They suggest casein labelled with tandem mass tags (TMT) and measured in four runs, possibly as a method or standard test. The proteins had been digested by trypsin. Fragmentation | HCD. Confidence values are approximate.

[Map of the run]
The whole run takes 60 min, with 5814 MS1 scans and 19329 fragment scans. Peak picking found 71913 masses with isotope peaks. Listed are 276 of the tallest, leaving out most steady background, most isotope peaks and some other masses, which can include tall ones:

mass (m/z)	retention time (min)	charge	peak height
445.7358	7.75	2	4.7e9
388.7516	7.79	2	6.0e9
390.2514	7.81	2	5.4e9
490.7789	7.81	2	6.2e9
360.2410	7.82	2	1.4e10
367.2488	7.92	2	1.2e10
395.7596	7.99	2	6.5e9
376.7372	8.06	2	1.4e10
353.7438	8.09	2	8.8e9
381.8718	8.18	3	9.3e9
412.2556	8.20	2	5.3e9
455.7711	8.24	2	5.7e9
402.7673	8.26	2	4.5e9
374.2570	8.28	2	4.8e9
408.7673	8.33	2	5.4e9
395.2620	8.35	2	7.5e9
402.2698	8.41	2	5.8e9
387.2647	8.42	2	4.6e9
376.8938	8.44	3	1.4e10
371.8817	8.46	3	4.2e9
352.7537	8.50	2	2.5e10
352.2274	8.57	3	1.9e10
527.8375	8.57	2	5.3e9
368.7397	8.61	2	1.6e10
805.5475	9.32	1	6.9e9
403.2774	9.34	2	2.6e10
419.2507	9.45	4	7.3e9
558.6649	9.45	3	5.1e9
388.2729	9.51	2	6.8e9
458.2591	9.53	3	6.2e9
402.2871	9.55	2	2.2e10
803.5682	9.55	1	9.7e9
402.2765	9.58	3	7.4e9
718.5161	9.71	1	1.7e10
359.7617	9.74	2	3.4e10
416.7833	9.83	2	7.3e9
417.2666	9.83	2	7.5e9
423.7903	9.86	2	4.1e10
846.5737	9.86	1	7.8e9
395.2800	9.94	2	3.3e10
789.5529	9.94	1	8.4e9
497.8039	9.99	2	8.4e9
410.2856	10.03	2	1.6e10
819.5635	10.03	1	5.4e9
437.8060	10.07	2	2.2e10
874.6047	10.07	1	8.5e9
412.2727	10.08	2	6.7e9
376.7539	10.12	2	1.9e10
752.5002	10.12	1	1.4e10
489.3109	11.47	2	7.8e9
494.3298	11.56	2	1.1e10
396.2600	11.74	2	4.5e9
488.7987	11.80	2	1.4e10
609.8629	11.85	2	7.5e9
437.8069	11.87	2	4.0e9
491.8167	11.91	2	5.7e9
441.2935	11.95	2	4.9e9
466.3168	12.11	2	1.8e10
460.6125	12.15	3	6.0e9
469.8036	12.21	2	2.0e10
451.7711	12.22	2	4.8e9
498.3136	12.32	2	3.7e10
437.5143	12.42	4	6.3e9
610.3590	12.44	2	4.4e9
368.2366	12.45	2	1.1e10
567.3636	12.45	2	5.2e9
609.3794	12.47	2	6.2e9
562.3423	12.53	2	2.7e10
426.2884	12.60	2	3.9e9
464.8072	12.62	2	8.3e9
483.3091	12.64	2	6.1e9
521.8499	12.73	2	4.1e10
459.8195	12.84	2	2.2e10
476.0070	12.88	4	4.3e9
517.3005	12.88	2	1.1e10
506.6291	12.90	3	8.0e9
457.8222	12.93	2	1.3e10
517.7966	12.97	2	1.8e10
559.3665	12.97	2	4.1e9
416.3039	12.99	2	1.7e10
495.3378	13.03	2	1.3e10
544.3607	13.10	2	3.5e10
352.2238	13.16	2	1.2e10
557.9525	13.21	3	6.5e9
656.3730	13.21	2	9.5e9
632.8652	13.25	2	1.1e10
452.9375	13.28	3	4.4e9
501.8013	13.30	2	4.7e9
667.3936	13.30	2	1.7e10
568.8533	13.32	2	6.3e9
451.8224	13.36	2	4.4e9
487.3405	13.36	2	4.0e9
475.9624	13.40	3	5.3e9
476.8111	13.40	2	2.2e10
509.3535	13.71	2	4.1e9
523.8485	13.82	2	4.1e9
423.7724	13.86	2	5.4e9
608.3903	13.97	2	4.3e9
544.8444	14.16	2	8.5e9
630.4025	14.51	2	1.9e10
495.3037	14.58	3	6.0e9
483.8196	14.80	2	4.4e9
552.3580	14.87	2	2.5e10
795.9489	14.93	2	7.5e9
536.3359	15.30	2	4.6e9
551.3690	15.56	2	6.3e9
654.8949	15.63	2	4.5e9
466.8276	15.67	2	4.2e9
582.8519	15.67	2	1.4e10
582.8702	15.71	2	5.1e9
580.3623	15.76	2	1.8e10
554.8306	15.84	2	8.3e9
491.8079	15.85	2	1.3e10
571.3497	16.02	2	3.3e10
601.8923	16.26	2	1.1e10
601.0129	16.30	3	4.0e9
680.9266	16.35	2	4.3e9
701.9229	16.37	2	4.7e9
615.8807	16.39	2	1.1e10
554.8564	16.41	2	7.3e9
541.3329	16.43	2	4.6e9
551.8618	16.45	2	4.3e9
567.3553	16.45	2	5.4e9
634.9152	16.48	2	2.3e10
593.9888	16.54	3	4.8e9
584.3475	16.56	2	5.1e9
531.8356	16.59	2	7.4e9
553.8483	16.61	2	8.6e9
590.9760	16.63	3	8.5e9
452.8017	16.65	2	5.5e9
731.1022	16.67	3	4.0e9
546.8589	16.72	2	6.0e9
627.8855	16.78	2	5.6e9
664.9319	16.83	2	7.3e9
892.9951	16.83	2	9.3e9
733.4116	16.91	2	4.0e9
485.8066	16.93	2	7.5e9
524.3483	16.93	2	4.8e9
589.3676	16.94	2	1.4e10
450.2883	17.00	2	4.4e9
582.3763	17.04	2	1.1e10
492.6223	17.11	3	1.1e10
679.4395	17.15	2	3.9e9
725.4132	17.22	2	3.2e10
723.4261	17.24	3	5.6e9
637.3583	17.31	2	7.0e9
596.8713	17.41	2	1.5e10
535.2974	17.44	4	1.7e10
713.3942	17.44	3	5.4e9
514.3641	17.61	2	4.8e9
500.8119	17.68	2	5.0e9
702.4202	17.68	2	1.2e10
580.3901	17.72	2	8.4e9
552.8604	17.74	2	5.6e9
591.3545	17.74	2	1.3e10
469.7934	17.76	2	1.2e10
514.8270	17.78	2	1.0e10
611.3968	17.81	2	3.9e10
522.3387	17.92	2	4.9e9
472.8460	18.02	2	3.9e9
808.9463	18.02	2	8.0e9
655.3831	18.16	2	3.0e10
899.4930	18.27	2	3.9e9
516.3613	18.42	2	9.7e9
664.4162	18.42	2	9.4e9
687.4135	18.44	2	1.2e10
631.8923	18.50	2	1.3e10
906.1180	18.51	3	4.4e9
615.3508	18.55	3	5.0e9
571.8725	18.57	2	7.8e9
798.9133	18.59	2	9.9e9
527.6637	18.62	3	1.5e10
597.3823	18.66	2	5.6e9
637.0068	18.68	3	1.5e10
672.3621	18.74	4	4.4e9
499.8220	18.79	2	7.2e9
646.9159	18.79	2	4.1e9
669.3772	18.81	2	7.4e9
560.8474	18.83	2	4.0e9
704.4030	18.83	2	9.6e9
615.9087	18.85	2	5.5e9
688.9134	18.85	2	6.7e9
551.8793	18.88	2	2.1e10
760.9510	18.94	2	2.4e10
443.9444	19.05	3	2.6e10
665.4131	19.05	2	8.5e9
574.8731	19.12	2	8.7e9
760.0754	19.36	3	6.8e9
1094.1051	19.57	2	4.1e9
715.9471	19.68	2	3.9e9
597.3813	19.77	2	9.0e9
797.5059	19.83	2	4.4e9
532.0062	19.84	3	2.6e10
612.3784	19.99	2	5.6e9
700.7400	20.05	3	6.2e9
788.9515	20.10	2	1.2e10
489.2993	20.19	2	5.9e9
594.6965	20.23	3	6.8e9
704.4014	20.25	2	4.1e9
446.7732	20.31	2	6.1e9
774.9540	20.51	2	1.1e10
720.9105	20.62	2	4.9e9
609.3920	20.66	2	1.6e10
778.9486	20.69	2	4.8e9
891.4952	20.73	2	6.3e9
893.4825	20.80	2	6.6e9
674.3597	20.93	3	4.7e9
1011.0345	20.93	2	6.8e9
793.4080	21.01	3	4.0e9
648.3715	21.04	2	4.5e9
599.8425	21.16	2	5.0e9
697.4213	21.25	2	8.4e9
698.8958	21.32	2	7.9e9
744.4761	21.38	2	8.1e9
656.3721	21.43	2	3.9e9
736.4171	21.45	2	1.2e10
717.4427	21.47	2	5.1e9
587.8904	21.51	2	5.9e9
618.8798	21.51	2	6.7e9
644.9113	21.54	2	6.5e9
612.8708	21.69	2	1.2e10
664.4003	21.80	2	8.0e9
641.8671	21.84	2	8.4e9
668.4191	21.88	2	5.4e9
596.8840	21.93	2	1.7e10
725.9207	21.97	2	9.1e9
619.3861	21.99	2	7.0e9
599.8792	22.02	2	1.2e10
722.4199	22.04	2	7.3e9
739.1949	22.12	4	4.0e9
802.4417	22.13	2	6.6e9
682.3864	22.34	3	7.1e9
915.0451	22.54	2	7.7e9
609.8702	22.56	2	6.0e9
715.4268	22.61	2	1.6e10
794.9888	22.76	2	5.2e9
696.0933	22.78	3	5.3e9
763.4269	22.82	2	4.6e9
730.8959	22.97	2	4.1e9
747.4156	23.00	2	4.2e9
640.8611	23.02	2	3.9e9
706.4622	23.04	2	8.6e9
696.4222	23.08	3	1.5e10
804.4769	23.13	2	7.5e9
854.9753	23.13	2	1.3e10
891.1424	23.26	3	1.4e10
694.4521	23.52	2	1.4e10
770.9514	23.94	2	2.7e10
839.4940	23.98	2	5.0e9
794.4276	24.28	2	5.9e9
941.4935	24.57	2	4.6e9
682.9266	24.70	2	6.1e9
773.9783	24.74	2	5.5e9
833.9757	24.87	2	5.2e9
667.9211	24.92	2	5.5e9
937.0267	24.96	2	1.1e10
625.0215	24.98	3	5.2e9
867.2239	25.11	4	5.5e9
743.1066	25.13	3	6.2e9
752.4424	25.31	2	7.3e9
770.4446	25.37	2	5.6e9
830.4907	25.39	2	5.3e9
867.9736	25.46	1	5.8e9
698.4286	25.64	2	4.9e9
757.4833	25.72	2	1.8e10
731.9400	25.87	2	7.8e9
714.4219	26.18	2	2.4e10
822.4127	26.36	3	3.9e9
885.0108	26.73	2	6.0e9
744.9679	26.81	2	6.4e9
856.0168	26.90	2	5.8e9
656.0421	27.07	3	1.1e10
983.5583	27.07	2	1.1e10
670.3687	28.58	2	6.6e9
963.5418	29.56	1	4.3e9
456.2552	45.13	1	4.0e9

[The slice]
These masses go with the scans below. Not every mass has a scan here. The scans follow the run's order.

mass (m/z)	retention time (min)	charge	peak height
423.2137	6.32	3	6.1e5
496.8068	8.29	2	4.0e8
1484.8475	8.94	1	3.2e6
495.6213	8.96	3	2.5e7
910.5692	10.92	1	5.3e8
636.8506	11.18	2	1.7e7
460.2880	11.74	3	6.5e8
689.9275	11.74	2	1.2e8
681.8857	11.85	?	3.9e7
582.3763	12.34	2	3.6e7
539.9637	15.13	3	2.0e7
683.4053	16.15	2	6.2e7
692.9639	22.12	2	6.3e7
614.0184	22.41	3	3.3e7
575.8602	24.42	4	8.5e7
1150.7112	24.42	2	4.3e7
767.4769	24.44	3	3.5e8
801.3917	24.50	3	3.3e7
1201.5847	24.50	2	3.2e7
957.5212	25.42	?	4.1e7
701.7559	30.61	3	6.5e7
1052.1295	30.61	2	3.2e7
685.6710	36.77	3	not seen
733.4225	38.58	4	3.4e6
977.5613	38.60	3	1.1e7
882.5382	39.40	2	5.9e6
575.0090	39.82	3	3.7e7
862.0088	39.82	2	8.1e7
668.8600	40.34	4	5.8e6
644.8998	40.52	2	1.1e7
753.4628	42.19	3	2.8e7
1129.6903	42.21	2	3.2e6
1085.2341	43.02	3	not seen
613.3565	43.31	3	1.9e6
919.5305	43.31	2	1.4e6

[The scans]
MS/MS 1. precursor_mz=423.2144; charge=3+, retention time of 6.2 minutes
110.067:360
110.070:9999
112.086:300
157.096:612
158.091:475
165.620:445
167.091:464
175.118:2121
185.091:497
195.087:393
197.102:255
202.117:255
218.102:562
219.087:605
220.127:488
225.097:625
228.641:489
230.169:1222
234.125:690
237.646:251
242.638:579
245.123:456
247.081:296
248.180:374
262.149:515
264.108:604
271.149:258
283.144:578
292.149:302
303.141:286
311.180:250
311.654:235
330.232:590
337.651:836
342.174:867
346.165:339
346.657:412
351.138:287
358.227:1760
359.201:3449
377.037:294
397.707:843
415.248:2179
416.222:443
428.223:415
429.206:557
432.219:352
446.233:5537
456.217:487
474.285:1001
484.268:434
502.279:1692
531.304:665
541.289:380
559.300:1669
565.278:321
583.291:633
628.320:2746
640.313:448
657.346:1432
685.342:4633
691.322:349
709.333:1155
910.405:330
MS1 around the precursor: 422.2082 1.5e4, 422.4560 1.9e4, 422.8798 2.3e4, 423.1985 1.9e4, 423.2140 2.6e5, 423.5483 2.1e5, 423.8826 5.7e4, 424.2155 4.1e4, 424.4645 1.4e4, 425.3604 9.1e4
Labelled peaks: nothing assigned
Peptide matches: unassigned

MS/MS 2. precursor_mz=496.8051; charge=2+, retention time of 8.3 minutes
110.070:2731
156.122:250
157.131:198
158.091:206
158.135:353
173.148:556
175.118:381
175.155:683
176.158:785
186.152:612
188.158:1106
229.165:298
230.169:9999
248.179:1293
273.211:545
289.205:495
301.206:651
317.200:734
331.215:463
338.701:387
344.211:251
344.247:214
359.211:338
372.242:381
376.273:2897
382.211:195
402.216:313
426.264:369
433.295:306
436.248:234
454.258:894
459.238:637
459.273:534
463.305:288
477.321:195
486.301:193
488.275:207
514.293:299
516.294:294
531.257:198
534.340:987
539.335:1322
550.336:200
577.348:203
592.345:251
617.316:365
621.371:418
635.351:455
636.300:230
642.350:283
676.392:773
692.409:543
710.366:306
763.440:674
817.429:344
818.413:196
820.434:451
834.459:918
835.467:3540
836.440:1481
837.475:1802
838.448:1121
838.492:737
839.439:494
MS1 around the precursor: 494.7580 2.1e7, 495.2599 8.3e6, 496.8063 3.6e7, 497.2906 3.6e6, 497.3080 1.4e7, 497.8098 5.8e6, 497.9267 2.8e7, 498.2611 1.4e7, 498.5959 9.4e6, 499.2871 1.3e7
Labelled peaks: y1-NH3 at 158.091 | y1 at 175.118 | tag ion at 230.169 | a1 at 273.211 | b1 at 301.206 | a2 at 344.247 | b2 at 372.242 | b3 at 459.273 | y4 at 534.340 | y5 at 621.371 | y6 at 692.409
Peptide matches:
1. [TMT6plex]-AASVFIR (prob. 0.85)

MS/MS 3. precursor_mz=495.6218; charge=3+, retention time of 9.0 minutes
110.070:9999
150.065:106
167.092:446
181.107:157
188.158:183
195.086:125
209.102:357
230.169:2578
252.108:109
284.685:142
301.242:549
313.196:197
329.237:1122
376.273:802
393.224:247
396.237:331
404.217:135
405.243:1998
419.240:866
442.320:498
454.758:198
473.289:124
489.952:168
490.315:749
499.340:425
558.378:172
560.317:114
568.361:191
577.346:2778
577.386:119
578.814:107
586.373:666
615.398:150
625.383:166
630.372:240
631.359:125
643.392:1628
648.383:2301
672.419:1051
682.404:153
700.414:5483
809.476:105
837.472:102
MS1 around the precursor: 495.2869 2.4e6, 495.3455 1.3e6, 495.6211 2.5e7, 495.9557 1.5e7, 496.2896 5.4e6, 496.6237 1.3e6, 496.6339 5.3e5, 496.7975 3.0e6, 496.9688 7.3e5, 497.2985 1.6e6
Labelled peaks: immonium H at 110.070 | int GH-CO at 167.092 | int HA-CO at 181.107 | int GH at 195.086 | int HA at 209.102 | tag ion at 230.169 | int GGH at 252.108 | a1 at 301.242 | b1 at 329.237 | y1 at 376.273 | y5²⁺ at 393.224 | b7²⁺ at 419.240 | b2 at 442.320 | b8²⁺ at 454.758 | y2-NH3 at 473.289 | y2 at 490.315 | b3 at 499.340 | a4 at 558.378 | y3-NH3 at 560.317 | b4-H2O at 568.361 | y3 at 577.346 | y10²⁺ at 578.814 | b4 at 586.373 | a5 at 615.398 | b5-H2O at 625.383 | y4-H2O at 630.372 | y4-NH3 at 631.359 | b5 at 643.392 | y4 at 648.383 | a6 at 672.419 | b6-H2O at 682.404 | b6 at 700.414 | a7 at 809.476 | b7 at 837.472
Peptide matches:
1. [TMT6plex]-VLGSGGHASNK[TMT6plex] (prob. 0.99)

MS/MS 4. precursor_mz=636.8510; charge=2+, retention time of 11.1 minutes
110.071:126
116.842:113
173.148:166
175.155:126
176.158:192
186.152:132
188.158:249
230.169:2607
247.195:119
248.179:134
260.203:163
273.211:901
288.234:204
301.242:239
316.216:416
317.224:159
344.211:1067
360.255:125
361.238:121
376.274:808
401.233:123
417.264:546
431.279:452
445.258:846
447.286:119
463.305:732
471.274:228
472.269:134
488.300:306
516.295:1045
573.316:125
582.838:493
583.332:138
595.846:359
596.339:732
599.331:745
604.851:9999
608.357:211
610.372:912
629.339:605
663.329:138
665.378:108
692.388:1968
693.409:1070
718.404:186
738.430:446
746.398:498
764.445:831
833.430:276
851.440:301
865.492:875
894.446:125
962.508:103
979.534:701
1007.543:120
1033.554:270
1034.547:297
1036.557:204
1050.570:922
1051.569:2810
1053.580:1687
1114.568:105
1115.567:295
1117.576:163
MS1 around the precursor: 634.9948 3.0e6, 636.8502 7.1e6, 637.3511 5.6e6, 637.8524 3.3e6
Labelled peaks: tag ion at 230.169 | a1 at 316.216 | b1 at 344.211 | y1 at 376.274 | a2 at 417.264 | b2 at 445.258 | y2 at 463.305 | a3 at 488.300 | b3 at 516.295 | b4-CH4SO at 599.331 | parent-CH4SO²⁺ at 604.851 | y3 at 610.372 | b4 at 663.329 | y4-CH4SO at 693.409 | b5-CH4SO at 746.398 | y5-CH4SO at 764.445 | b6-CH4SO at 833.430 | y6-CH4SO at 865.492
Peptide matches:
1. [TMT6plex]-NTAM[Oxidation]FSK[TMT6plex] (prob. 0.99)

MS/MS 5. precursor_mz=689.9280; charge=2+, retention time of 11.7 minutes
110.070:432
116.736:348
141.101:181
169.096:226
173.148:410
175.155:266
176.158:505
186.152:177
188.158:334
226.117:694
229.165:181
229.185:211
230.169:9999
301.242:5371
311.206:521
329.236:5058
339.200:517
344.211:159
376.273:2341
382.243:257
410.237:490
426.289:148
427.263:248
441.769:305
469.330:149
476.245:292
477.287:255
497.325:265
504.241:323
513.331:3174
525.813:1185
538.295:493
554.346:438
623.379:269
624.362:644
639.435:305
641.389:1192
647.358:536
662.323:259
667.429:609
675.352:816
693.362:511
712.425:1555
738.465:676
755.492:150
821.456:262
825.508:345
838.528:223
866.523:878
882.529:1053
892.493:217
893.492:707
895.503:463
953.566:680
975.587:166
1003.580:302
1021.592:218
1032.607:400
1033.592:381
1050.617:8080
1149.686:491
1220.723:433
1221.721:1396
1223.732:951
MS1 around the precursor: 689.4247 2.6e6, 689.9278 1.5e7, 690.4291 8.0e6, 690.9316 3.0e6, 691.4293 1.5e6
Labelled peaks: immonium H at 110.070 | int PA-CO at 141.101 | int PA at 169.096 | int PAG at 226.117 | tag ion at 230.169 | a1 at 301.242 | b1 at 329.236 | int PAGL at 339.200 | y1 at 376.273 | int PAGLA at 410.237 | b2 at 426.289 | y6²⁺ at 441.769 | a3 at 469.330 | y7²⁺ at 477.287 | b3 at 497.325 | y2 at 513.331 | y8²⁺ at 525.813 | int PAGLAQ at 538.295 | b4 at 554.346 | y3-H2O at 623.379 | y3-NH3 at 624.362 | a5 at 639.435 | y3 at 641.389 | b5 at 667.429 | y4 at 712.425 | b6 at 738.465 | y5 at 825.508 | a7 at 838.528 | b7 at 866.523 | y6 at 882.529 | y7 at 953.566 | a8 at 975.587 | b8 at 1003.580 | y8-NH3 at 1033.592 | y8 at 1050.617
Peptide matches:
1. [TMT6plex]-VPAGLAQHK[TMT6plex] (prob. 0.99)

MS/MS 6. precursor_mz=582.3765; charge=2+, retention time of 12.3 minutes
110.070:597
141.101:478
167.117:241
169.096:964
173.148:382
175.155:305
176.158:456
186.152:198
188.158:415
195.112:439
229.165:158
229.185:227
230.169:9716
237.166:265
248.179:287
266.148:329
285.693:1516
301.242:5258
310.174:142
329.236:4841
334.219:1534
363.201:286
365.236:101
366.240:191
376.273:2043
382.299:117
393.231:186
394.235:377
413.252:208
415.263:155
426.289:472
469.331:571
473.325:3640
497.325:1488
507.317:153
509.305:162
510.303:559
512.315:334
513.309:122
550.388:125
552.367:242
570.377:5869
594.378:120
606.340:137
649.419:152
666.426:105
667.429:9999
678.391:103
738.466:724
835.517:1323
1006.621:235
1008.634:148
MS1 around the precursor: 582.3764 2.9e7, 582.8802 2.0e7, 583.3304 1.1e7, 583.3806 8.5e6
Labelled peaks: int PA-CO at 141.101 | int PP-CO at 167.117 | int PA at 169.096 | int PP at 195.112 | tag ion at 230.169 | int PAP at 266.148 | a1 at 301.242 | b1 at 329.236 | y4²⁺ at 334.219 | int PAPP at 363.201 | y1 at 376.273 | b2 at 426.289 | a3 at 469.331 | y2 at 473.325 | b3 at 497.325 | y3-H2O at 552.367 | y3 at 570.377 | b4 at 594.378 | y4-H2O at 649.419 | y4 at 667.429 | y5 at 738.466 | y6 at 835.517
Peptide matches:
1. [TMT6plex]-VPAPPPK[TMT6plex] (prob. 0.99)

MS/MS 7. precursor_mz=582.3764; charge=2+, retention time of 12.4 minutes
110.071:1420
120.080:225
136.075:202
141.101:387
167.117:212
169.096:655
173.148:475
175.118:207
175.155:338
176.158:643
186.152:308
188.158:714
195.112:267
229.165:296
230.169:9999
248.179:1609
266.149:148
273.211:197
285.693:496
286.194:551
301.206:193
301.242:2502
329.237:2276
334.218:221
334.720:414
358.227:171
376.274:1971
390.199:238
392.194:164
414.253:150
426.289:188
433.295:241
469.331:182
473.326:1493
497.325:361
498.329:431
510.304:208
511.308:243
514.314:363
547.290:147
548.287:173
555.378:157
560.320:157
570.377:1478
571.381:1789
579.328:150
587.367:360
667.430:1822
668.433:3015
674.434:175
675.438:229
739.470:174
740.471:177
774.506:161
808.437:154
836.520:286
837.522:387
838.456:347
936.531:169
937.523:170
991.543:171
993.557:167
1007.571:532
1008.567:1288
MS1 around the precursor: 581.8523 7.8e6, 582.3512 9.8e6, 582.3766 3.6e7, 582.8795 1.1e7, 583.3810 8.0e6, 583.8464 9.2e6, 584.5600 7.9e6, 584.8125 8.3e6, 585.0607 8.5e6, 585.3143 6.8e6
The same precursor as scan 6 and at about the same time. Shared peaks include that scan's b1, b2, b3, y1, y2, y3, y4 and y4²⁺.
Labelled peaks: tag ion at 230.169 | int PAP at 266.149 | a1 at 301.242 | b1 at 329.237 | y4²⁺ at 334.218 | y1 at 376.274 | b2 at 426.289 | a3 at 469.331 | y2 at 473.326 | b3 at 497.325 | y3 at 570.377 | y4 at 667.430
Peptide matches:
1. [TMT6plex]-VPAPPPK[TMT6plex] (prob. 0.99)

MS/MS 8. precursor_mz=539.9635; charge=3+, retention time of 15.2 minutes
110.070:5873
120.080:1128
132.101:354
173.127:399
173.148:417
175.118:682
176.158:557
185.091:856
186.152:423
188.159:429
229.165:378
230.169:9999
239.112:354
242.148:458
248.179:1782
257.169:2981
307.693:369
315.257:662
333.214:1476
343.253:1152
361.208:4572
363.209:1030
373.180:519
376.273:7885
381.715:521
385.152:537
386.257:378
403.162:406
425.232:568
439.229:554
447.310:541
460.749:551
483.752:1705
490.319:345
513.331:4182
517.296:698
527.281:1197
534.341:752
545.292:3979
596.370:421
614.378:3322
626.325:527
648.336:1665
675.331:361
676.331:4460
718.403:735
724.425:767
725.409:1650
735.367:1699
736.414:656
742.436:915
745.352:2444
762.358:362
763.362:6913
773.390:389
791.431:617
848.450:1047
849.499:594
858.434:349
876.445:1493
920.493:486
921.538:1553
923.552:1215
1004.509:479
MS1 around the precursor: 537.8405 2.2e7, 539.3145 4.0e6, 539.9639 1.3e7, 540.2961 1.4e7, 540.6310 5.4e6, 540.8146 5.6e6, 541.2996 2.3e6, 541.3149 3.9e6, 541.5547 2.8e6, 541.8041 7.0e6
Labelled peaks: immonium H at 110.070 | int PS at 185.091 | tag ion at 230.169 | int TH at 239.112 | int IQ at 242.148 | y2²⁺ at 257.169 | y3²⁺ at 307.693 | a1 at 333.214 | b1 at 361.208 | y4-NH3²⁺ at 363.209 | y1 at 376.273 | int PSMS at 403.162 | y2 at 513.331 | a3 at 517.296 | b3-H2O at 527.281 | b3 at 545.292 | y3-H2O at 596.370 | y3 at 614.378 | a4 at 648.336 | b4 at 676.331 | y4-H2O at 724.425 | y4-NH3 at 725.409 | a5 at 735.367 | y4 at 742.436 | b5-H2O at 745.352 | b5 at 763.362 | a6 at 848.450 | b6-H2O at 858.434 | b6 at 876.445 | b7 at 1004.509
Peptide matches:
1. [TMT6plex]-MPSMSIQTHK[TMT6plex] (prob. 0.99)

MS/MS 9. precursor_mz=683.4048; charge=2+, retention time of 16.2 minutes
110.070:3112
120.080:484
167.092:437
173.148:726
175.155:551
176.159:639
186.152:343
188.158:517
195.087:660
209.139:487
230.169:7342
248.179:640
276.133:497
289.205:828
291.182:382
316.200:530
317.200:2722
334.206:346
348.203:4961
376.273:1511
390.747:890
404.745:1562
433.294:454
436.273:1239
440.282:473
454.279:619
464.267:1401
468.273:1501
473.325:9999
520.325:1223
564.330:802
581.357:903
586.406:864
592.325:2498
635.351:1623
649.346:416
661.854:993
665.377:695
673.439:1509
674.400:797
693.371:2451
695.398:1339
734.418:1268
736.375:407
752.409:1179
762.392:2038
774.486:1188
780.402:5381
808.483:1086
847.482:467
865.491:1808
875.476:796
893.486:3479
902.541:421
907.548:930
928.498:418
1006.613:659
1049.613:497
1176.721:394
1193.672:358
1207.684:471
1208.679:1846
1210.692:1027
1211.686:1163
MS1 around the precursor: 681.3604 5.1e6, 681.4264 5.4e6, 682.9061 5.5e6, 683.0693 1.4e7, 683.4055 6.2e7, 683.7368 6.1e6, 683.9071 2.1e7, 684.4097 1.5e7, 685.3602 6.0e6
Labelled peaks: immonium F at 120.080 | tag ion at 230.169 | int FQ at 276.133 | a1 at 289.205 | b1 at 317.200 | y1 at 376.273 | a2 at 436.273 | b2 at 464.267 | y2 at 473.325 | a3 at 564.330 | y3 at 586.406 | b3 at 592.325 | a4 at 665.377 | y4 at 673.439 | parent-H2O²⁺ at 674.400 | b4 at 693.371 | a5 at 752.409 | b5-H2O at 762.392 | y5 at 774.486 | b5 at 780.402 | a6 at 865.491 | b6-H2O at 875.476 | b6 at 893.486 | y6 at 902.541 | y7 at 1049.613
Peptide matches:
1. [TMT6plex]-SFQTSLPK[TMT6plex] (prob. 0.99)

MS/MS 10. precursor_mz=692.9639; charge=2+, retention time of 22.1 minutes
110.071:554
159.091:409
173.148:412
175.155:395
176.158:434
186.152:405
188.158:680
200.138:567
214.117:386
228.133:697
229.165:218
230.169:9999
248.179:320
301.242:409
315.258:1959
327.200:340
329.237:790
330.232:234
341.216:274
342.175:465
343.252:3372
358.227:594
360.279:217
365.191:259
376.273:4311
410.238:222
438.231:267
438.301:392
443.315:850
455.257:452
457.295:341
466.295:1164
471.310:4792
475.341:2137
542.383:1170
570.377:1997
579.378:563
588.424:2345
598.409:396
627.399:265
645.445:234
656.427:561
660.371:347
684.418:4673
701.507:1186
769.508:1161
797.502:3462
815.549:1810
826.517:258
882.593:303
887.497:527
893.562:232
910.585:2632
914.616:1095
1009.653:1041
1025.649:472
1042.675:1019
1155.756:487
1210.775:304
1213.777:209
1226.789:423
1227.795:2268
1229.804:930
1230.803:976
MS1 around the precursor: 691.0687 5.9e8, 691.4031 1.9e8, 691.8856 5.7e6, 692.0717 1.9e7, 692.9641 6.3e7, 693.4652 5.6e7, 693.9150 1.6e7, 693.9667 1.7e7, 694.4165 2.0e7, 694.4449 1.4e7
Labelled peaks: int QV-CO at 200.138 | int VN at 214.117 | int QV at 228.133 | tag ion at 230.169 | a1 at 315.258 | int VNI at 327.200 | int NIL at 341.216 | int QVN at 342.175 | b1 at 343.252 | y1 at 376.273 | a2 at 443.315 | int QVNI at 455.257 | b2 at 471.310 | y2 at 475.341 | a3 at 542.383 | b3 at 570.377 | y3 at 588.424 | a4 at 656.427 | b4 at 684.418 | y4 at 701.507 | a5 at 769.508 | b5 at 797.502 | y5 at 815.549 | a6 at 882.593 | b6-NH3 at 893.562 | b6 at 910.585 | y6 at 914.616 | b7 at 1009.653 | y7-NH3 at 1025.649 | y7 at 1042.675
Peptide matches:
1. [TMT6plex]-LQVNILVK[TMT6plex] (prob. 0.90)

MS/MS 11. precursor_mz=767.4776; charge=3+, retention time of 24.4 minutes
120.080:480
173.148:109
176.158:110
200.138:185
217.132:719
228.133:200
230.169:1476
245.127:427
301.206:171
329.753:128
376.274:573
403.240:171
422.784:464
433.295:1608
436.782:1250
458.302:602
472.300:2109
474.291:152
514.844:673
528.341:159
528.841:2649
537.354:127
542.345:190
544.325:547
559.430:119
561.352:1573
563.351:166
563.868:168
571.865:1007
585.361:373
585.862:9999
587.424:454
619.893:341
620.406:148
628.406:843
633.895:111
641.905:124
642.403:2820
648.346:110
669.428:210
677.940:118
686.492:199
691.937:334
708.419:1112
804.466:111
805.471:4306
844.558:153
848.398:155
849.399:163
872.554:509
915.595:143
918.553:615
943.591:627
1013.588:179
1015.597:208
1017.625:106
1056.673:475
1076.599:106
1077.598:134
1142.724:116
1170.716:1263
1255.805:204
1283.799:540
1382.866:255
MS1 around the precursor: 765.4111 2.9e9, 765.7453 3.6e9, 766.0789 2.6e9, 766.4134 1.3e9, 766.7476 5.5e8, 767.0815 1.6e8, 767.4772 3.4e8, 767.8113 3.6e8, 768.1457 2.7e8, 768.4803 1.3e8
Labelled peaks: immonium F at 120.080 | int LN-CO at 200.138 | int PF-CO at 217.132 | int LN at 228.133 | tag ion at 230.169 | int PF at 245.127 | y1 at 376.274 | y5²⁺ at 403.240 | y2 at 433.295 | b4²⁺ at 436.782 | b5²⁺ at 472.300 | b6²⁺ at 528.841 | y3-NH3 at 544.325 | a1 at 559.430 | y3 at 561.352 | b7²⁺ at 585.862 | b1 at 587.424 | b8-NH3²⁺ at 633.895 | b8²⁺ at 642.403 | b2 at 686.492 | b9²⁺ at 691.937 | y4 at 708.419 | y5 at 805.471 | a4 at 844.558 | b4 at 872.554 | a5 at 915.595 | y6 at 918.553 | b5 at 943.591 | y7 at 1017.625 | b6 at 1056.673 | a7 at 1142.724 | b7 at 1170.716 | a8 at 1255.805 | b8 at 1283.799 | b9 at 1382.866
Peptide matches:
1. [TMT6plex]-K[TMT6plex]VGEALNLVIPFQGK[TMT6plex] (prob. 0.99)

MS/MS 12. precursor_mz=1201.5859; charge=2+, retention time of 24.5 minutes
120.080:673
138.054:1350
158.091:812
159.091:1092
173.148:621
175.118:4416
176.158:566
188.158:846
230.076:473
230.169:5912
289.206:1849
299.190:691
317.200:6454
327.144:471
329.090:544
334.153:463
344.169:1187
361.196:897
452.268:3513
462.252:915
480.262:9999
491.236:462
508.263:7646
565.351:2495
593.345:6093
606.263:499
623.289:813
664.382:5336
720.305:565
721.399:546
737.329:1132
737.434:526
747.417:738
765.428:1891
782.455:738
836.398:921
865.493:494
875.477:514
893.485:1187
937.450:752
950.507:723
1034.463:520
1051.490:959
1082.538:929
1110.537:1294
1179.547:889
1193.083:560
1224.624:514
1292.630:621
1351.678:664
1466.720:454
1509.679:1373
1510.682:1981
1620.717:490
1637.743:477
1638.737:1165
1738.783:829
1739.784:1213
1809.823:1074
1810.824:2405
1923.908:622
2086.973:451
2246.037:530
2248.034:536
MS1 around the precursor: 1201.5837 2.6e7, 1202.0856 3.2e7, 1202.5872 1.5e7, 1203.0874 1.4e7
Labelled peaks: immonium F at 120.080 | y1-NH3 at 158.091 | immonium W at 159.091 | y1 at 175.118 | int ND at 230.076 | tag ion at 230.169 | a1 at 289.206 | b1 at 317.200 | int FW at 334.153 | y2-NH3 at 344.169 | y2 at 361.196 | a2 at 452.268 | b2-H2O at 462.252 | b2 at 480.262 | y3-NH3 at 491.236 | y3 at 508.263 | a3 at 565.351 | b3 at 593.345 | y4-NH3 at 606.263 | y4 at 623.289 | b4 at 664.382 | y5-NH3 at 720.305 | y5 at 737.329 | a5 at 737.434 | b5-H2O at 747.417 | b5 at 765.428 | y6 at 836.398 | a6 at 865.493 | b6-H2O at 875.477 | b6 at 893.485 | y7 at 937.450 | b7 at 950.507 | y8-NH3 at 1034.463 | y8 at 1051.490 | a8 at 1082.538 | b8 at 1110.537 | y9 at 1179.547 | y10 at 1292.630 | b10 at 1351.678 | y12 at 1509.679 | y12 M+1 at 1510.682 | y13-NH3 at 1620.717 | y13 at 1637.743 | y14 at 1738.783 | y14 M+1 at 1739.784 | y15 at 1809.823
Peptide matches:
1. [TMT6plex]-SYIATQGC[Carbamidomethyl]LQNTVNDFWR (prob. 0.99)

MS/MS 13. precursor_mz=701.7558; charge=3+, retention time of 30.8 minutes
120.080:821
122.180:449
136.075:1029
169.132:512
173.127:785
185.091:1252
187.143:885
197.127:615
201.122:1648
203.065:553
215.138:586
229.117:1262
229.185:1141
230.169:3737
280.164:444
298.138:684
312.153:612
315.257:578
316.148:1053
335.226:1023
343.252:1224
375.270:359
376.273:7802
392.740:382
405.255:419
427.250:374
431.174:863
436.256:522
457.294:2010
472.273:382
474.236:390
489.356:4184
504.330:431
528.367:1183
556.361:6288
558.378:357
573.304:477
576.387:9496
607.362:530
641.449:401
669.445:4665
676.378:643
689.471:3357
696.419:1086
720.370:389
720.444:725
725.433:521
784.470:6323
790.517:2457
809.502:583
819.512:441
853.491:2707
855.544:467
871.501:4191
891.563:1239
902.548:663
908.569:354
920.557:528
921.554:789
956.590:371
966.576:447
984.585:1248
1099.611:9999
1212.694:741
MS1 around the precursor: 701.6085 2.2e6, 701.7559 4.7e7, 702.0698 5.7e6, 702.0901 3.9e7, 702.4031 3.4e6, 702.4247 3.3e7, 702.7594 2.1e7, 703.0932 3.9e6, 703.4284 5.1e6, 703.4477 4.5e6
Labelled peaks: int SL-CO at 173.127 | int LT-CO at 187.143 | int LT-H2O at 197.127 | int SL at 201.122 | int DS at 203.065 | int LT at 215.138 | int ID at 229.117 | tag ion at 230.169 | int IDS-H2O at 298.138 | a1 at 315.257 | int IDS at 316.148 | b1 at 343.252 | y1 at 376.273 | int DSLD at 431.174 | b2 at 457.294 | y2 at 489.356 | a3 at 528.367 | b3 at 556.361 | y3-H2O at 558.378 | y3 at 576.387 | a4 at 641.449 | b4 at 669.445 | y4 at 689.471 | b5 at 784.470 | y5 at 790.517 | b6-H2O at 853.491 | b6 at 871.501 | y6 at 891.563 | a7 at 956.590 | b7-H2O at 966.576 | b7 at 984.585 | b8 at 1099.611 | b9 at 1212.694
Peptide matches:
1. [TMT6plex]-INVIDSLDLTTLSIK[TMT6plex] (prob. 0.99)
Probable second peptide in the scan: [TMT6plex]-LAGPQLVQMFIGDGAK[TMT6plex] (3+, m/z 701.73): y3 at 504.330 | y5 at 676.378 | b5 at 696.419 | b6 at 809.502 | b7 at 908.569

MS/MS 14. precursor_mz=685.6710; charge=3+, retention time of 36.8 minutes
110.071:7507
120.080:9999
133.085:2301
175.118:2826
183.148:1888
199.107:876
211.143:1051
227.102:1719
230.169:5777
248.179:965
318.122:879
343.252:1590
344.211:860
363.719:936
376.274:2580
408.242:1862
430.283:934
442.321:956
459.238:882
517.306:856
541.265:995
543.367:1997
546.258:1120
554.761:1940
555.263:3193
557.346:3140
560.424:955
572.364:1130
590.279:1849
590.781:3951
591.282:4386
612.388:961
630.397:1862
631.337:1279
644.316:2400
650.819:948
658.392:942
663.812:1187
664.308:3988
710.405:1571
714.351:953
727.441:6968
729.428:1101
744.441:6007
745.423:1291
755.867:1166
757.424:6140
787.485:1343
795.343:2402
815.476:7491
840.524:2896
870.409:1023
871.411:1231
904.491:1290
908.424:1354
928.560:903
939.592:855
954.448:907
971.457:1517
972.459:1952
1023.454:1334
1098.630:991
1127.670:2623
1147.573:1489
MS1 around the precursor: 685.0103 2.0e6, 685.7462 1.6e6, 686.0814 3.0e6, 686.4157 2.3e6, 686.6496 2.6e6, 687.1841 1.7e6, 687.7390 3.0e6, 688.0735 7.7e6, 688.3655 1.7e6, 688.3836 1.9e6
Labelled peaks: immonium F at 120.080 | y1 at 175.118 | tag ion at 230.169 | y2-NH3 at 318.122 | b1 at 343.252 | b2 at 442.321 | b3 at 557.346 | y5 at 664.308 | a5 at 729.428 | b5 at 757.424 | y6 at 795.343 | b6 at 904.491 | y7 at 908.424 | y8 at 1023.454 | b8 at 1147.573
Peptide matches:
1. [TMT6plex]-LVDEAFQDLMTEVC[Carbamidomethyl]R (prob. 0.99)
Probable second peptide in the scan: [TMT6plex]-LSLSNAISTVLPLTQLR (3+, m/z 685.75): b2 at 430.283 | y4 at 517.306 | b3 at 543.367 | b4 at 630.397 | y6 at 727.441 | b5 at 744.441 | b6 at 815.476 | y7 at 840.524 | b7 at 928.560 | y8 at 939.592 | y10 at 1127.670

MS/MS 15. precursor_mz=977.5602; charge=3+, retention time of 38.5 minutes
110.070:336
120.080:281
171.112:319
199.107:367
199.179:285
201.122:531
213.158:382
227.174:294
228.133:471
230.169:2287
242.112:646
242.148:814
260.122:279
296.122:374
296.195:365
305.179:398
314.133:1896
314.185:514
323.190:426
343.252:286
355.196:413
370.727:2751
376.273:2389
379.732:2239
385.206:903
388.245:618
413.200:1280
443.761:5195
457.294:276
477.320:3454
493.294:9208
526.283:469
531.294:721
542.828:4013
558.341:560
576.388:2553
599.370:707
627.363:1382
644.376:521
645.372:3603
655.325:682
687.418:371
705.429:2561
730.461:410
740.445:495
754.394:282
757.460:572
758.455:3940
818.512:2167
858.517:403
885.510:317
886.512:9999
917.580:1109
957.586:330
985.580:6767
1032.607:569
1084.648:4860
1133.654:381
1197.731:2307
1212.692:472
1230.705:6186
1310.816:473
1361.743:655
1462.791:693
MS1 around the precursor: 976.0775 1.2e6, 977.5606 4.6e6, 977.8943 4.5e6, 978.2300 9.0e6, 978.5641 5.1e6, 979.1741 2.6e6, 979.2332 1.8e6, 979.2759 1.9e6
Labelled peaks: int PT-CO at 171.112 | int PT at 199.107 | int LL-CO at 199.179 | int SI at 201.122 | int VL at 213.158 | int LL at 227.174 | int QV at 228.133 | tag ion at 230.169 | int SAT-H2O at 242.112 | int IQ at 242.148 | int SAT at 260.122 | int PTD-H2O at 296.122 | int PTD at 314.133 | b1 at 343.252 | y1 at 376.273 | int PTDV at 413.200 | b2 at 457.294 | y2 at 477.320 | int PTDVL at 526.283 | b3 at 558.341 | y3 at 576.388 | b4-H2O at 627.363 | b4 at 645.372 | int PTDVLE at 655.325 | y4-H2O at 687.418 | y4 at 705.429 | a5 at 730.461 | b5-H2O at 740.445 | b5 at 758.455 | y5 at 818.512 | a6 at 858.517 | b6 at 886.512 | y6 at 917.580 | a7 at 957.586 | b7 at 985.580 | y7 at 1032.607 | b8 at 1084.648 | y8 at 1133.654 | b9 at 1197.731 | y9-H2O at 1212.692 | y9 at 1230.705 | b10 at 1310.816 | y10 at 1361.743 | y11 at 1462.791
Peptide matches:
1. [TMT6plex]-LNTSIQVVLLSATMPTDVLEVTK[TMT6plex] (prob. 0.99)

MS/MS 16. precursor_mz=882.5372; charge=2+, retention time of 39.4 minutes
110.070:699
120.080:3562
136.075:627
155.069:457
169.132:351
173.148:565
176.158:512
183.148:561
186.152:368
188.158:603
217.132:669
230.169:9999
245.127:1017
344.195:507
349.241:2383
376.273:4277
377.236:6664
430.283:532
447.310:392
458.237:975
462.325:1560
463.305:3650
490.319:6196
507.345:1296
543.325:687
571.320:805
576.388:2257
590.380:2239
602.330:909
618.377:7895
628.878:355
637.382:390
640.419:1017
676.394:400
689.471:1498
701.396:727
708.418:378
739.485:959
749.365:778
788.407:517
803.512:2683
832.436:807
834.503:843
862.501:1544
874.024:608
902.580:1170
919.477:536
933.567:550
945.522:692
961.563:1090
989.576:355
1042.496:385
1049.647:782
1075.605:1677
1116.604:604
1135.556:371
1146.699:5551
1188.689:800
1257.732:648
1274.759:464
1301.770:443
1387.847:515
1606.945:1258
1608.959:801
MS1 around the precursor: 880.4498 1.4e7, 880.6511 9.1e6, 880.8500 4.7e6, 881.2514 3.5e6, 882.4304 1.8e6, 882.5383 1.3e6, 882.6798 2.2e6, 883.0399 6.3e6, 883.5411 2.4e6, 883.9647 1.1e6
Labelled peaks: immonium F at 120.080 | int PF-CO at 217.132 | tag ion at 230.169 | int PF at 245.127 | int PFV at 344.195 | a1 at 349.241 | y1 at 376.273 | b1 at 377.236 | int PFVN at 458.237 | a2 at 462.325 | y2 at 463.305 | b2 at 490.319 | int PFVNL at 571.320 | y3 at 576.388 | a3 at 590.380 | b3 at 618.377 | y9-H2O²⁺ at 628.878 | y4 at 689.471 | y5 at 803.512 | a5 at 834.503 | b5 at 862.501 | parent-NH3²⁺ at 874.024 | y6 at 902.580 | a6 at 933.567 | b6 at 961.563 | y7 at 1049.647 | b7 at 1075.605 | y8 at 1146.699 | b8 at 1188.689 | y9-NH3 at 1257.732 | y9 at 1274.759 | b9 at 1301.770 | y10 at 1387.847
Peptide matches:
1. [TMT6plex]-FLQPFVNLLSK[TMT6plex] (prob. 0.99)

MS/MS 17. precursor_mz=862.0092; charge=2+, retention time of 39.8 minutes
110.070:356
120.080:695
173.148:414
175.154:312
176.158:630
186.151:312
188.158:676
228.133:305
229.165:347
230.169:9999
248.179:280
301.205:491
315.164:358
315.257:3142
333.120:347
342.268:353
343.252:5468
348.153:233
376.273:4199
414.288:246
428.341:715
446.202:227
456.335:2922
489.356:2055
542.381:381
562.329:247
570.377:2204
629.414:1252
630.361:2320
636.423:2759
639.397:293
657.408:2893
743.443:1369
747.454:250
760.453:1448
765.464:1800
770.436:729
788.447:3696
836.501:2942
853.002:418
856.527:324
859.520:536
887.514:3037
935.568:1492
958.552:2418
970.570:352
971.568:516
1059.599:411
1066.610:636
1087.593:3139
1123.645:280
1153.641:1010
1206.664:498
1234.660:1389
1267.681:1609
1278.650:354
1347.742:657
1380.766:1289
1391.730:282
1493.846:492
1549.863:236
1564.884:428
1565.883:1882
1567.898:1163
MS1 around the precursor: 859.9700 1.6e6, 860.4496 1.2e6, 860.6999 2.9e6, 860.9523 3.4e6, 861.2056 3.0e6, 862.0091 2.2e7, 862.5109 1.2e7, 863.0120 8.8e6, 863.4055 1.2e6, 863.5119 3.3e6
Labelled peaks: immonium F at 120.080 | int IN at 228.133 | tag ion at 230.169 | int INS at 315.164 | a1 at 315.257 | int NSM at 333.120 | b1 at 343.252 | int AEF at 348.153 | y1 at 376.273 | a2 at 428.341 | int INSM at 446.202 | b2 at 456.335 | y2 at 489.356 | a3 at 542.381 | b3 at 570.377 | a4 at 629.414 | y3 at 636.423 | b4-H2O at 639.397 | b4 at 657.408 | y4-H2O at 747.454 | a5 at 760.453 | y4 at 765.464 | b5-H2O at 770.436 | b5 at 788.447 | y5 at 836.501 | parent-H2O²⁺ at 853.002 | a6 at 859.520 | b6 at 887.514 | y6 at 935.568 | b7 at 958.552 | a8 at 1059.599 | y7 at 1066.610 | b8 at 1087.593 | y8 at 1153.641 | a9 at 1206.664 | b9 at 1234.660 | y9 at 1267.681 | b10 at 1347.742 | y10 at 1380.766
Peptide matches:
1. [TMT6plex]-LINSMVAEFLK[TMT6plex] (prob. 0.99)

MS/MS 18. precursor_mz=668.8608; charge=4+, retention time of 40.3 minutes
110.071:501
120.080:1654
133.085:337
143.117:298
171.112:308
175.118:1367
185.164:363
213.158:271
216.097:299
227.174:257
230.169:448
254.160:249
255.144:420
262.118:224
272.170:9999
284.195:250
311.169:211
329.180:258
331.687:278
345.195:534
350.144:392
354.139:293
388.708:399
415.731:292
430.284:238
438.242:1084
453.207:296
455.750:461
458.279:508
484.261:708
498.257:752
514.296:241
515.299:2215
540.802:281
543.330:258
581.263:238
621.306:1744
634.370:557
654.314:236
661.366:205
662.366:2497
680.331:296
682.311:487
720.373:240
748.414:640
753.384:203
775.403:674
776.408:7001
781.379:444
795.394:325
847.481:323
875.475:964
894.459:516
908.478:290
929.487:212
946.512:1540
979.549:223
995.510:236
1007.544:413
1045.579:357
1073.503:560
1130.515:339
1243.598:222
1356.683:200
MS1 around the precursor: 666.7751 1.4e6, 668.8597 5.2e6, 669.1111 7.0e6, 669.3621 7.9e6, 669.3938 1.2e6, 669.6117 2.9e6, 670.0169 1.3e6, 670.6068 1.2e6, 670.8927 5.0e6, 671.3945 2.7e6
Labelled peaks: immonium H at 110.071 | immonium F at 120.080 | int IG-CO at 143.117 | int IG at 171.112 | y1 at 175.118 | int VL-CO at 185.164 | int VL at 213.158 | int TN at 216.097 | int LL at 227.174 | tag ion at 230.169 | y2-H2O at 254.160 | y2-NH3 at 255.144 | int FN at 262.118 | y2 at 272.170 | int AVL at 284.195 | int LTN-H2O at 311.169 | int LTN at 329.180 | b1 at 345.195 | int PHD at 350.144 | int SEH at 354.139 | a2 at 430.284 | int SEHV at 453.207 | b2 at 458.279 | b3 at 515.299 | y5 at 621.306 | a4 at 634.370 | b4 at 662.366 | y6 at 720.373 | a5 at 748.414 | b5 at 776.408 | a6 at 847.481 | b6 at 875.475 | b7-NH3 at 929.487 | b7 at 946.512 | b8 at 1045.579 | y9 at 1073.503
Peptide matches:
1. [TMT6plex]-DIGFNVAVLLTNLSEHVPHDPR (prob. 0.99)

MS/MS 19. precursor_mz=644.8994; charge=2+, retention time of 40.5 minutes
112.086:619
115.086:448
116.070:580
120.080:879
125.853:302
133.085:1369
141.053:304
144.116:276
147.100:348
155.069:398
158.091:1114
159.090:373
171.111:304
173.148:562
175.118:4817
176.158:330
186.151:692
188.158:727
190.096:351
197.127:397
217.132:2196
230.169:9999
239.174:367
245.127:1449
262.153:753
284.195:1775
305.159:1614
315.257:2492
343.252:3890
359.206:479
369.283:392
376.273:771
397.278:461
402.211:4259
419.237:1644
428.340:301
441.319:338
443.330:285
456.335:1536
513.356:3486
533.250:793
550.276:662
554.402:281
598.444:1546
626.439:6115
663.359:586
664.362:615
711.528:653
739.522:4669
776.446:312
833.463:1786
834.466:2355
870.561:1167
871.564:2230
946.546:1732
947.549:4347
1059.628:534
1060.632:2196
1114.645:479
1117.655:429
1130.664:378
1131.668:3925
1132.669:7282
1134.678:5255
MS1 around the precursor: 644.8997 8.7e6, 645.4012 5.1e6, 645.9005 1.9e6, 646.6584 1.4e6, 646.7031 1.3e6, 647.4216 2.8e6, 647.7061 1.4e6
Labelled peaks: immonium R-NH3 at 112.086 | immonium F at 120.080 | y1-NH3 at 158.091 | int LG at 171.111 | y1 at 175.118 | int PF-CO at 217.132 | tag ion at 230.169 | int PF at 245.127 | int LGL at 284.195 | y2-NH3 at 305.159 | a1 at 315.257 | b1 at 343.252 | int LGLL at 397.278 | y3-NH3 at 402.211 | y3 at 419.237 | a2 at 428.340 | b2 at 456.335 | b3 at 513.356 | y4-NH3 at 533.250 | y4 at 550.276 | a4 at 598.444 | b4 at 626.439 | y5 at 663.359 | a5 at 711.528 | b5 at 739.522 | y6 at 776.446 | y7 at 833.463 | b6 at 870.561 | y8 at 946.546
Peptide matches:
1. [TMT6plex]-LLGLLMPFR (prob. 0.99)

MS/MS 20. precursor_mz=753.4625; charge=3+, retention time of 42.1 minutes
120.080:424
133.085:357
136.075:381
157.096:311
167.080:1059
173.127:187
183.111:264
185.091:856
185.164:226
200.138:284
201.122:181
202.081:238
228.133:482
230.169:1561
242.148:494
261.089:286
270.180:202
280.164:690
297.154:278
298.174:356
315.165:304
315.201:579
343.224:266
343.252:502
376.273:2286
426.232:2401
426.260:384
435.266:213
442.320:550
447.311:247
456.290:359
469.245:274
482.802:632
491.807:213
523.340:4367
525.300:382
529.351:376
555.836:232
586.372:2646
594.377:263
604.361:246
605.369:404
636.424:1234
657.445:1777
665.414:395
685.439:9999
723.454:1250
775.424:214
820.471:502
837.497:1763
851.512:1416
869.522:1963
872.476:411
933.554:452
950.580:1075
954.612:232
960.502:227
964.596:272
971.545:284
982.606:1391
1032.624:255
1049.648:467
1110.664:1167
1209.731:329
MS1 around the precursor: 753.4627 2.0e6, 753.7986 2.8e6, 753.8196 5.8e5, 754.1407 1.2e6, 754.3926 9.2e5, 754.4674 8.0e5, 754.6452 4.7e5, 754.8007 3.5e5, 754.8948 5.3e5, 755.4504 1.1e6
Labelled peaks: immonium F at 120.080 | int GV at 157.096 | int PS-H2O at 167.080 | int SL-CO at 173.127 | int SL-H2O at 183.111 | int PS at 185.091 | int QV-CO at 200.138 | int SL at 201.122 | int NS at 202.081 | int QV at 228.133 | tag ion at 230.169 | int LQ at 242.148 | int PSL-H2O at 280.164 | int LNS-H2O at 297.154 | int PSL at 298.174 | int LNS at 315.165 | b1 at 343.252 | y1 at 376.273 | int PSLQ at 426.232 | b2 at 442.320 | y2 at 523.340 | int PSLQV at 525.300 | b3 at 529.351 | b4 at 586.372 | y3 at 636.424 | a5 at 657.445 | b5 at 685.439 | y4 at 723.454 | y5-NH3 at 820.471 | y5 at 837.497 | b7-H2O at 851.512 | b7 at 869.522 | y6-NH3 at 933.554 | y6 at 950.580 | a8 at 954.612 | b8-H2O at 964.596 | b8 at 982.606 | y7-NH3 at 1032.624 | y7 at 1049.648 | b9 at 1110.664 | b10 at 1209.731
Peptide matches:
1. [TMT6plex]-LVSGVPSLQVVLNSIFK[TMT6plex] (prob. 0.99)

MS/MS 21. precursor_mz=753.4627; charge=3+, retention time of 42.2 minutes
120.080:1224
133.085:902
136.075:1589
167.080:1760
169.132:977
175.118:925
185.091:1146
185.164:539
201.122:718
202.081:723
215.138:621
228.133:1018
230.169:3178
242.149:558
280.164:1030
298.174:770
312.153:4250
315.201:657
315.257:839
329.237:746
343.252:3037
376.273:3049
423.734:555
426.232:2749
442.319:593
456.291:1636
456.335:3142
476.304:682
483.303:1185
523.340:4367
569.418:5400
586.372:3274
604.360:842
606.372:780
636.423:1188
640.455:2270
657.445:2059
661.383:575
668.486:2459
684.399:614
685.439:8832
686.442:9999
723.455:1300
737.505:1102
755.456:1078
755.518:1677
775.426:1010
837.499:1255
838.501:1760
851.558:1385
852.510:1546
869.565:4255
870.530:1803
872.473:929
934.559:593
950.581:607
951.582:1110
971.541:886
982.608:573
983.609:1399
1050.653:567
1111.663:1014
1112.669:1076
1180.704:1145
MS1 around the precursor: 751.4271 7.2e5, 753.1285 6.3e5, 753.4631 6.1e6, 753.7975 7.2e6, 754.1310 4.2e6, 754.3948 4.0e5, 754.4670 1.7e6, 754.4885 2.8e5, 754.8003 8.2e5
The same precursor as scan 20 and at about the same time. Shared peaks include that scan's b5, b8, y1, y2, y3, y4, y5 and y6.
Labelled peaks: immonium F at 120.080 | tag ion at 230.169 | int PSL-H2O at 280.164 | int PSL at 298.174 | a1 at 315.257 | b1 at 343.252 | y1 at 376.273 | int PSLQ at 426.232 | b2 at 442.319 | y2 at 523.340 | b4 at 586.372 | y3 at 636.423 | a5 at 657.445 | b5 at 685.439 | y4 at 723.455 | y5 at 837.499 | y6 at 950.581 | b8 at 982.608
Peptide matches:
1. [TMT6plex]-LVSGVPSLQVVLNSIFK[TMT6plex] (prob. 0.99)

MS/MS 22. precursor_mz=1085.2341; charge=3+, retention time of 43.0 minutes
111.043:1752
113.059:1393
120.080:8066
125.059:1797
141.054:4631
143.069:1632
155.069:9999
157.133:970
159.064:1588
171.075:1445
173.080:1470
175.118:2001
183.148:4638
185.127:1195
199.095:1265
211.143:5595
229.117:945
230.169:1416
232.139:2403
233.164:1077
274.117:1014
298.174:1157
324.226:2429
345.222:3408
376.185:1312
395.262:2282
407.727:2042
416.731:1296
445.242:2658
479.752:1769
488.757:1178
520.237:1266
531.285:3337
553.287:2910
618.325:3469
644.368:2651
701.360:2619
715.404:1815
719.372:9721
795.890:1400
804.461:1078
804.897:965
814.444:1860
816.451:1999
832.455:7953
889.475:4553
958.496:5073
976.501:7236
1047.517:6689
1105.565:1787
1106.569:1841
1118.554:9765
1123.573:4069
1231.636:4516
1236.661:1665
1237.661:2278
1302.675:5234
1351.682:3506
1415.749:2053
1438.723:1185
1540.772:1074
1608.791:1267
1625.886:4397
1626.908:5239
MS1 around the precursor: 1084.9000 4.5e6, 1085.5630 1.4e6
Labelled peaks: immonium F at 120.080 | int LA-CO at 157.133 | y1 at 175.118 | int PL-CO at 183.148 | int LA at 185.127 | int PL at 211.143 | int LD at 229.117 | tag ion at 230.169 | y2 at 232.139 | int SPL at 298.174 | int PLL at 324.226 | y3 at 345.222 | int FLD at 376.185 | int PLLA at 395.262 | y5 at 531.285 | b4 at 618.325 | y6 at 644.368 | b5-H2O at 701.360 | y7 at 715.404 | b5 at 719.372 | a6 at 804.461 | b6-H2O at 814.444 | y8 at 816.451 | b6 at 832.455 | b7 at 889.475 | b8-H2O at 958.496 | b8 at 976.501 | y10 at 1047.517 | b9-H2O at 1105.565 | b9-H2O M+1 at 1106.569 | y11 at 1118.554 | b9 at 1123.573 | y12 at 1231.636 | b10 at 1236.661 | b10 M+1 at 1237.661 | y13 at 1302.675 | b11 at 1351.682 | y14 at 1415.749 | b12 at 1438.723 | b14-H2O at 1608.791 | y16 at 1625.886
Peptide matches:
1. [TMT6plex]-SATETIGSFLDSTSPLLAIAAC[Carbamidomethyl]TALGEIGR as its M+2 isotope (prob. 0.99)

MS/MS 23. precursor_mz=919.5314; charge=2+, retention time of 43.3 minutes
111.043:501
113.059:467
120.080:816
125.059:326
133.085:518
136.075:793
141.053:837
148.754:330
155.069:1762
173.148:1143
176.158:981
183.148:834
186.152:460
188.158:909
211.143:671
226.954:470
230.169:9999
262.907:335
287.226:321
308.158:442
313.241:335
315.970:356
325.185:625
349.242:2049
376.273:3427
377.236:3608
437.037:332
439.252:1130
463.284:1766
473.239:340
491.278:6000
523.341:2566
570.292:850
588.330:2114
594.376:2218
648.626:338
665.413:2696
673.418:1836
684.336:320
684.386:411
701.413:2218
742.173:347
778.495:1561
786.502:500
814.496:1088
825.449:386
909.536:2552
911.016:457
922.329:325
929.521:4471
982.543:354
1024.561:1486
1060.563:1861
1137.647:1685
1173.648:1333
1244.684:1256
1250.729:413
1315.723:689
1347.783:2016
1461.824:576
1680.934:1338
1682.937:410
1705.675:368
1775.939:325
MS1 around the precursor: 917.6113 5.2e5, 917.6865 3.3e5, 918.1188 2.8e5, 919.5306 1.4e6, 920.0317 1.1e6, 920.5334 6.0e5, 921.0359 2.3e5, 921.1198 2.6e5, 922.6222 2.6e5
Labelled peaks: immonium F at 120.080 | int PI-CO at 183.148 | int PI at 211.143 | tag ion at 230.169 | int NPI at 325.185 | a1 at 349.242 | y1 at 376.273 | b1 at 377.236 | int PILD at 439.252 | a2 at 463.284 | int ILDM at 473.239 | b2 at 491.278 | y2 at 523.341 | int PILDM at 570.292 | b3 at 588.330 | y3 at 594.376 | y4 at 665.413 | a4 at 673.418 | b4-NH3 at 684.386 | b4 at 701.413 | y5 at 778.495 | a5 at 786.502 | b5 at 814.496 | y6 at 909.536 | parent-NH3²⁺ at 911.016 | b6 at 929.521 | y7 at 1024.561 | b7 at 1060.563 | y8 at 1137.647 | b8 at 1173.648 | b9 at 1244.684 | y9 at 1250.729 | b10 at 1315.723 | y10 at 1347.783 | y11 at 1461.824
Peptide matches:
1. [TMT6plex]-FNPILDMLAAFK[TMT6plex] (prob. 0.99)

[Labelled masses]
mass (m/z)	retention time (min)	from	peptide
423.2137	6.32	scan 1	no label
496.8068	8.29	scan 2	[TMT6plex]-AASVFIR
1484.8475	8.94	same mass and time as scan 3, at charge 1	[TMT6plex]-VLGSGGHASNK[TMT6plex]
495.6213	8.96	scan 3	[TMT6plex]-VLGSGGHASNK[TMT6plex]
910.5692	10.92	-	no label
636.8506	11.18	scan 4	[TMT6plex]-NTAM[Oxidation]FSK[TMT6plex]
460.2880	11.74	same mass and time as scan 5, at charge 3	[TMT6plex]-VPAGLAQHK[TMT6plex]
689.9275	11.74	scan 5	[TMT6plex]-VPAGLAQHK[TMT6plex]
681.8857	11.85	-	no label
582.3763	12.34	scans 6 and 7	[TMT6plex]-VPAPPPK[TMT6plex]
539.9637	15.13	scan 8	[TMT6plex]-MPSMSIQTHK[TMT6plex]
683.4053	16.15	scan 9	[TMT6plex]-SFQTSLPK[TMT6plex]
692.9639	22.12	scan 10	[TMT6plex]-LQVNILVK[TMT6plex]
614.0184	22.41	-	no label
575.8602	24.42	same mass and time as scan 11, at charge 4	[TMT6plex]-K[TMT6plex]VGEALNLVIPFQGK[TMT6plex]
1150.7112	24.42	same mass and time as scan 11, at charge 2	[TMT6plex]-K[TMT6plex]VGEALNLVIPFQGK[TMT6plex]
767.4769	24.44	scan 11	[TMT6plex]-K[TMT6plex]VGEALNLVIPFQGK[TMT6plex]
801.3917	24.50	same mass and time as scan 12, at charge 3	[TMT6plex]-SYIATQGC[Carbamidomethyl]LQNTVNDFWR
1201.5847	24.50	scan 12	[TMT6plex]-SYIATQGC[Carbamidomethyl]LQNTVNDFWR
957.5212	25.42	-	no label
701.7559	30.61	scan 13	[TMT6plex]-INVIDSLDLTTLSIK[TMT6plex]
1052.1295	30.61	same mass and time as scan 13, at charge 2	[TMT6plex]-INVIDSLDLTTLSIK[TMT6plex]
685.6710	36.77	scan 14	[TMT6plex]-LVDEAFQDLMTEVC[Carbamidomethyl]R
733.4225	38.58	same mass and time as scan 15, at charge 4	[TMT6plex]-LNTSIQVVLLSATMPTDVLEVTK[TMT6plex]
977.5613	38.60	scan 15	[TMT6plex]-LNTSIQVVLLSATMPTDVLEVTK[TMT6plex]
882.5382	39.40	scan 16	[TMT6plex]-FLQPFVNLLSK[TMT6plex]
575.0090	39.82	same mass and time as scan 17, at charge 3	[TMT6plex]-LINSMVAEFLK[TMT6plex]
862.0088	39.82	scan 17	[TMT6plex]-LINSMVAEFLK[TMT6plex]
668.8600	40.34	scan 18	[TMT6plex]-DIGFNVAVLLTNLSEHVPHDPR
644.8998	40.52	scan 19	[TMT6plex]-LLGLLMPFR
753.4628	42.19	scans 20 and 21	[TMT6plex]-LVSGVPSLQVVLNSIFK[TMT6plex]
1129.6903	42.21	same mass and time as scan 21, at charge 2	[TMT6plex]-LVSGVPSLQVVLNSIFK[TMT6plex]
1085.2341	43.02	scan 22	[TMT6plex]-SATETIGSFLDSTSPLLAIAAC[Carbamidomethyl]TALGEIGR as its M+2 isotope
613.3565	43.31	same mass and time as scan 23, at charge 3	[TMT6plex]-FNPILDMLAAFK[TMT6plex]
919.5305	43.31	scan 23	[TMT6plex]-FNPILDMLAAFK[TMT6plex]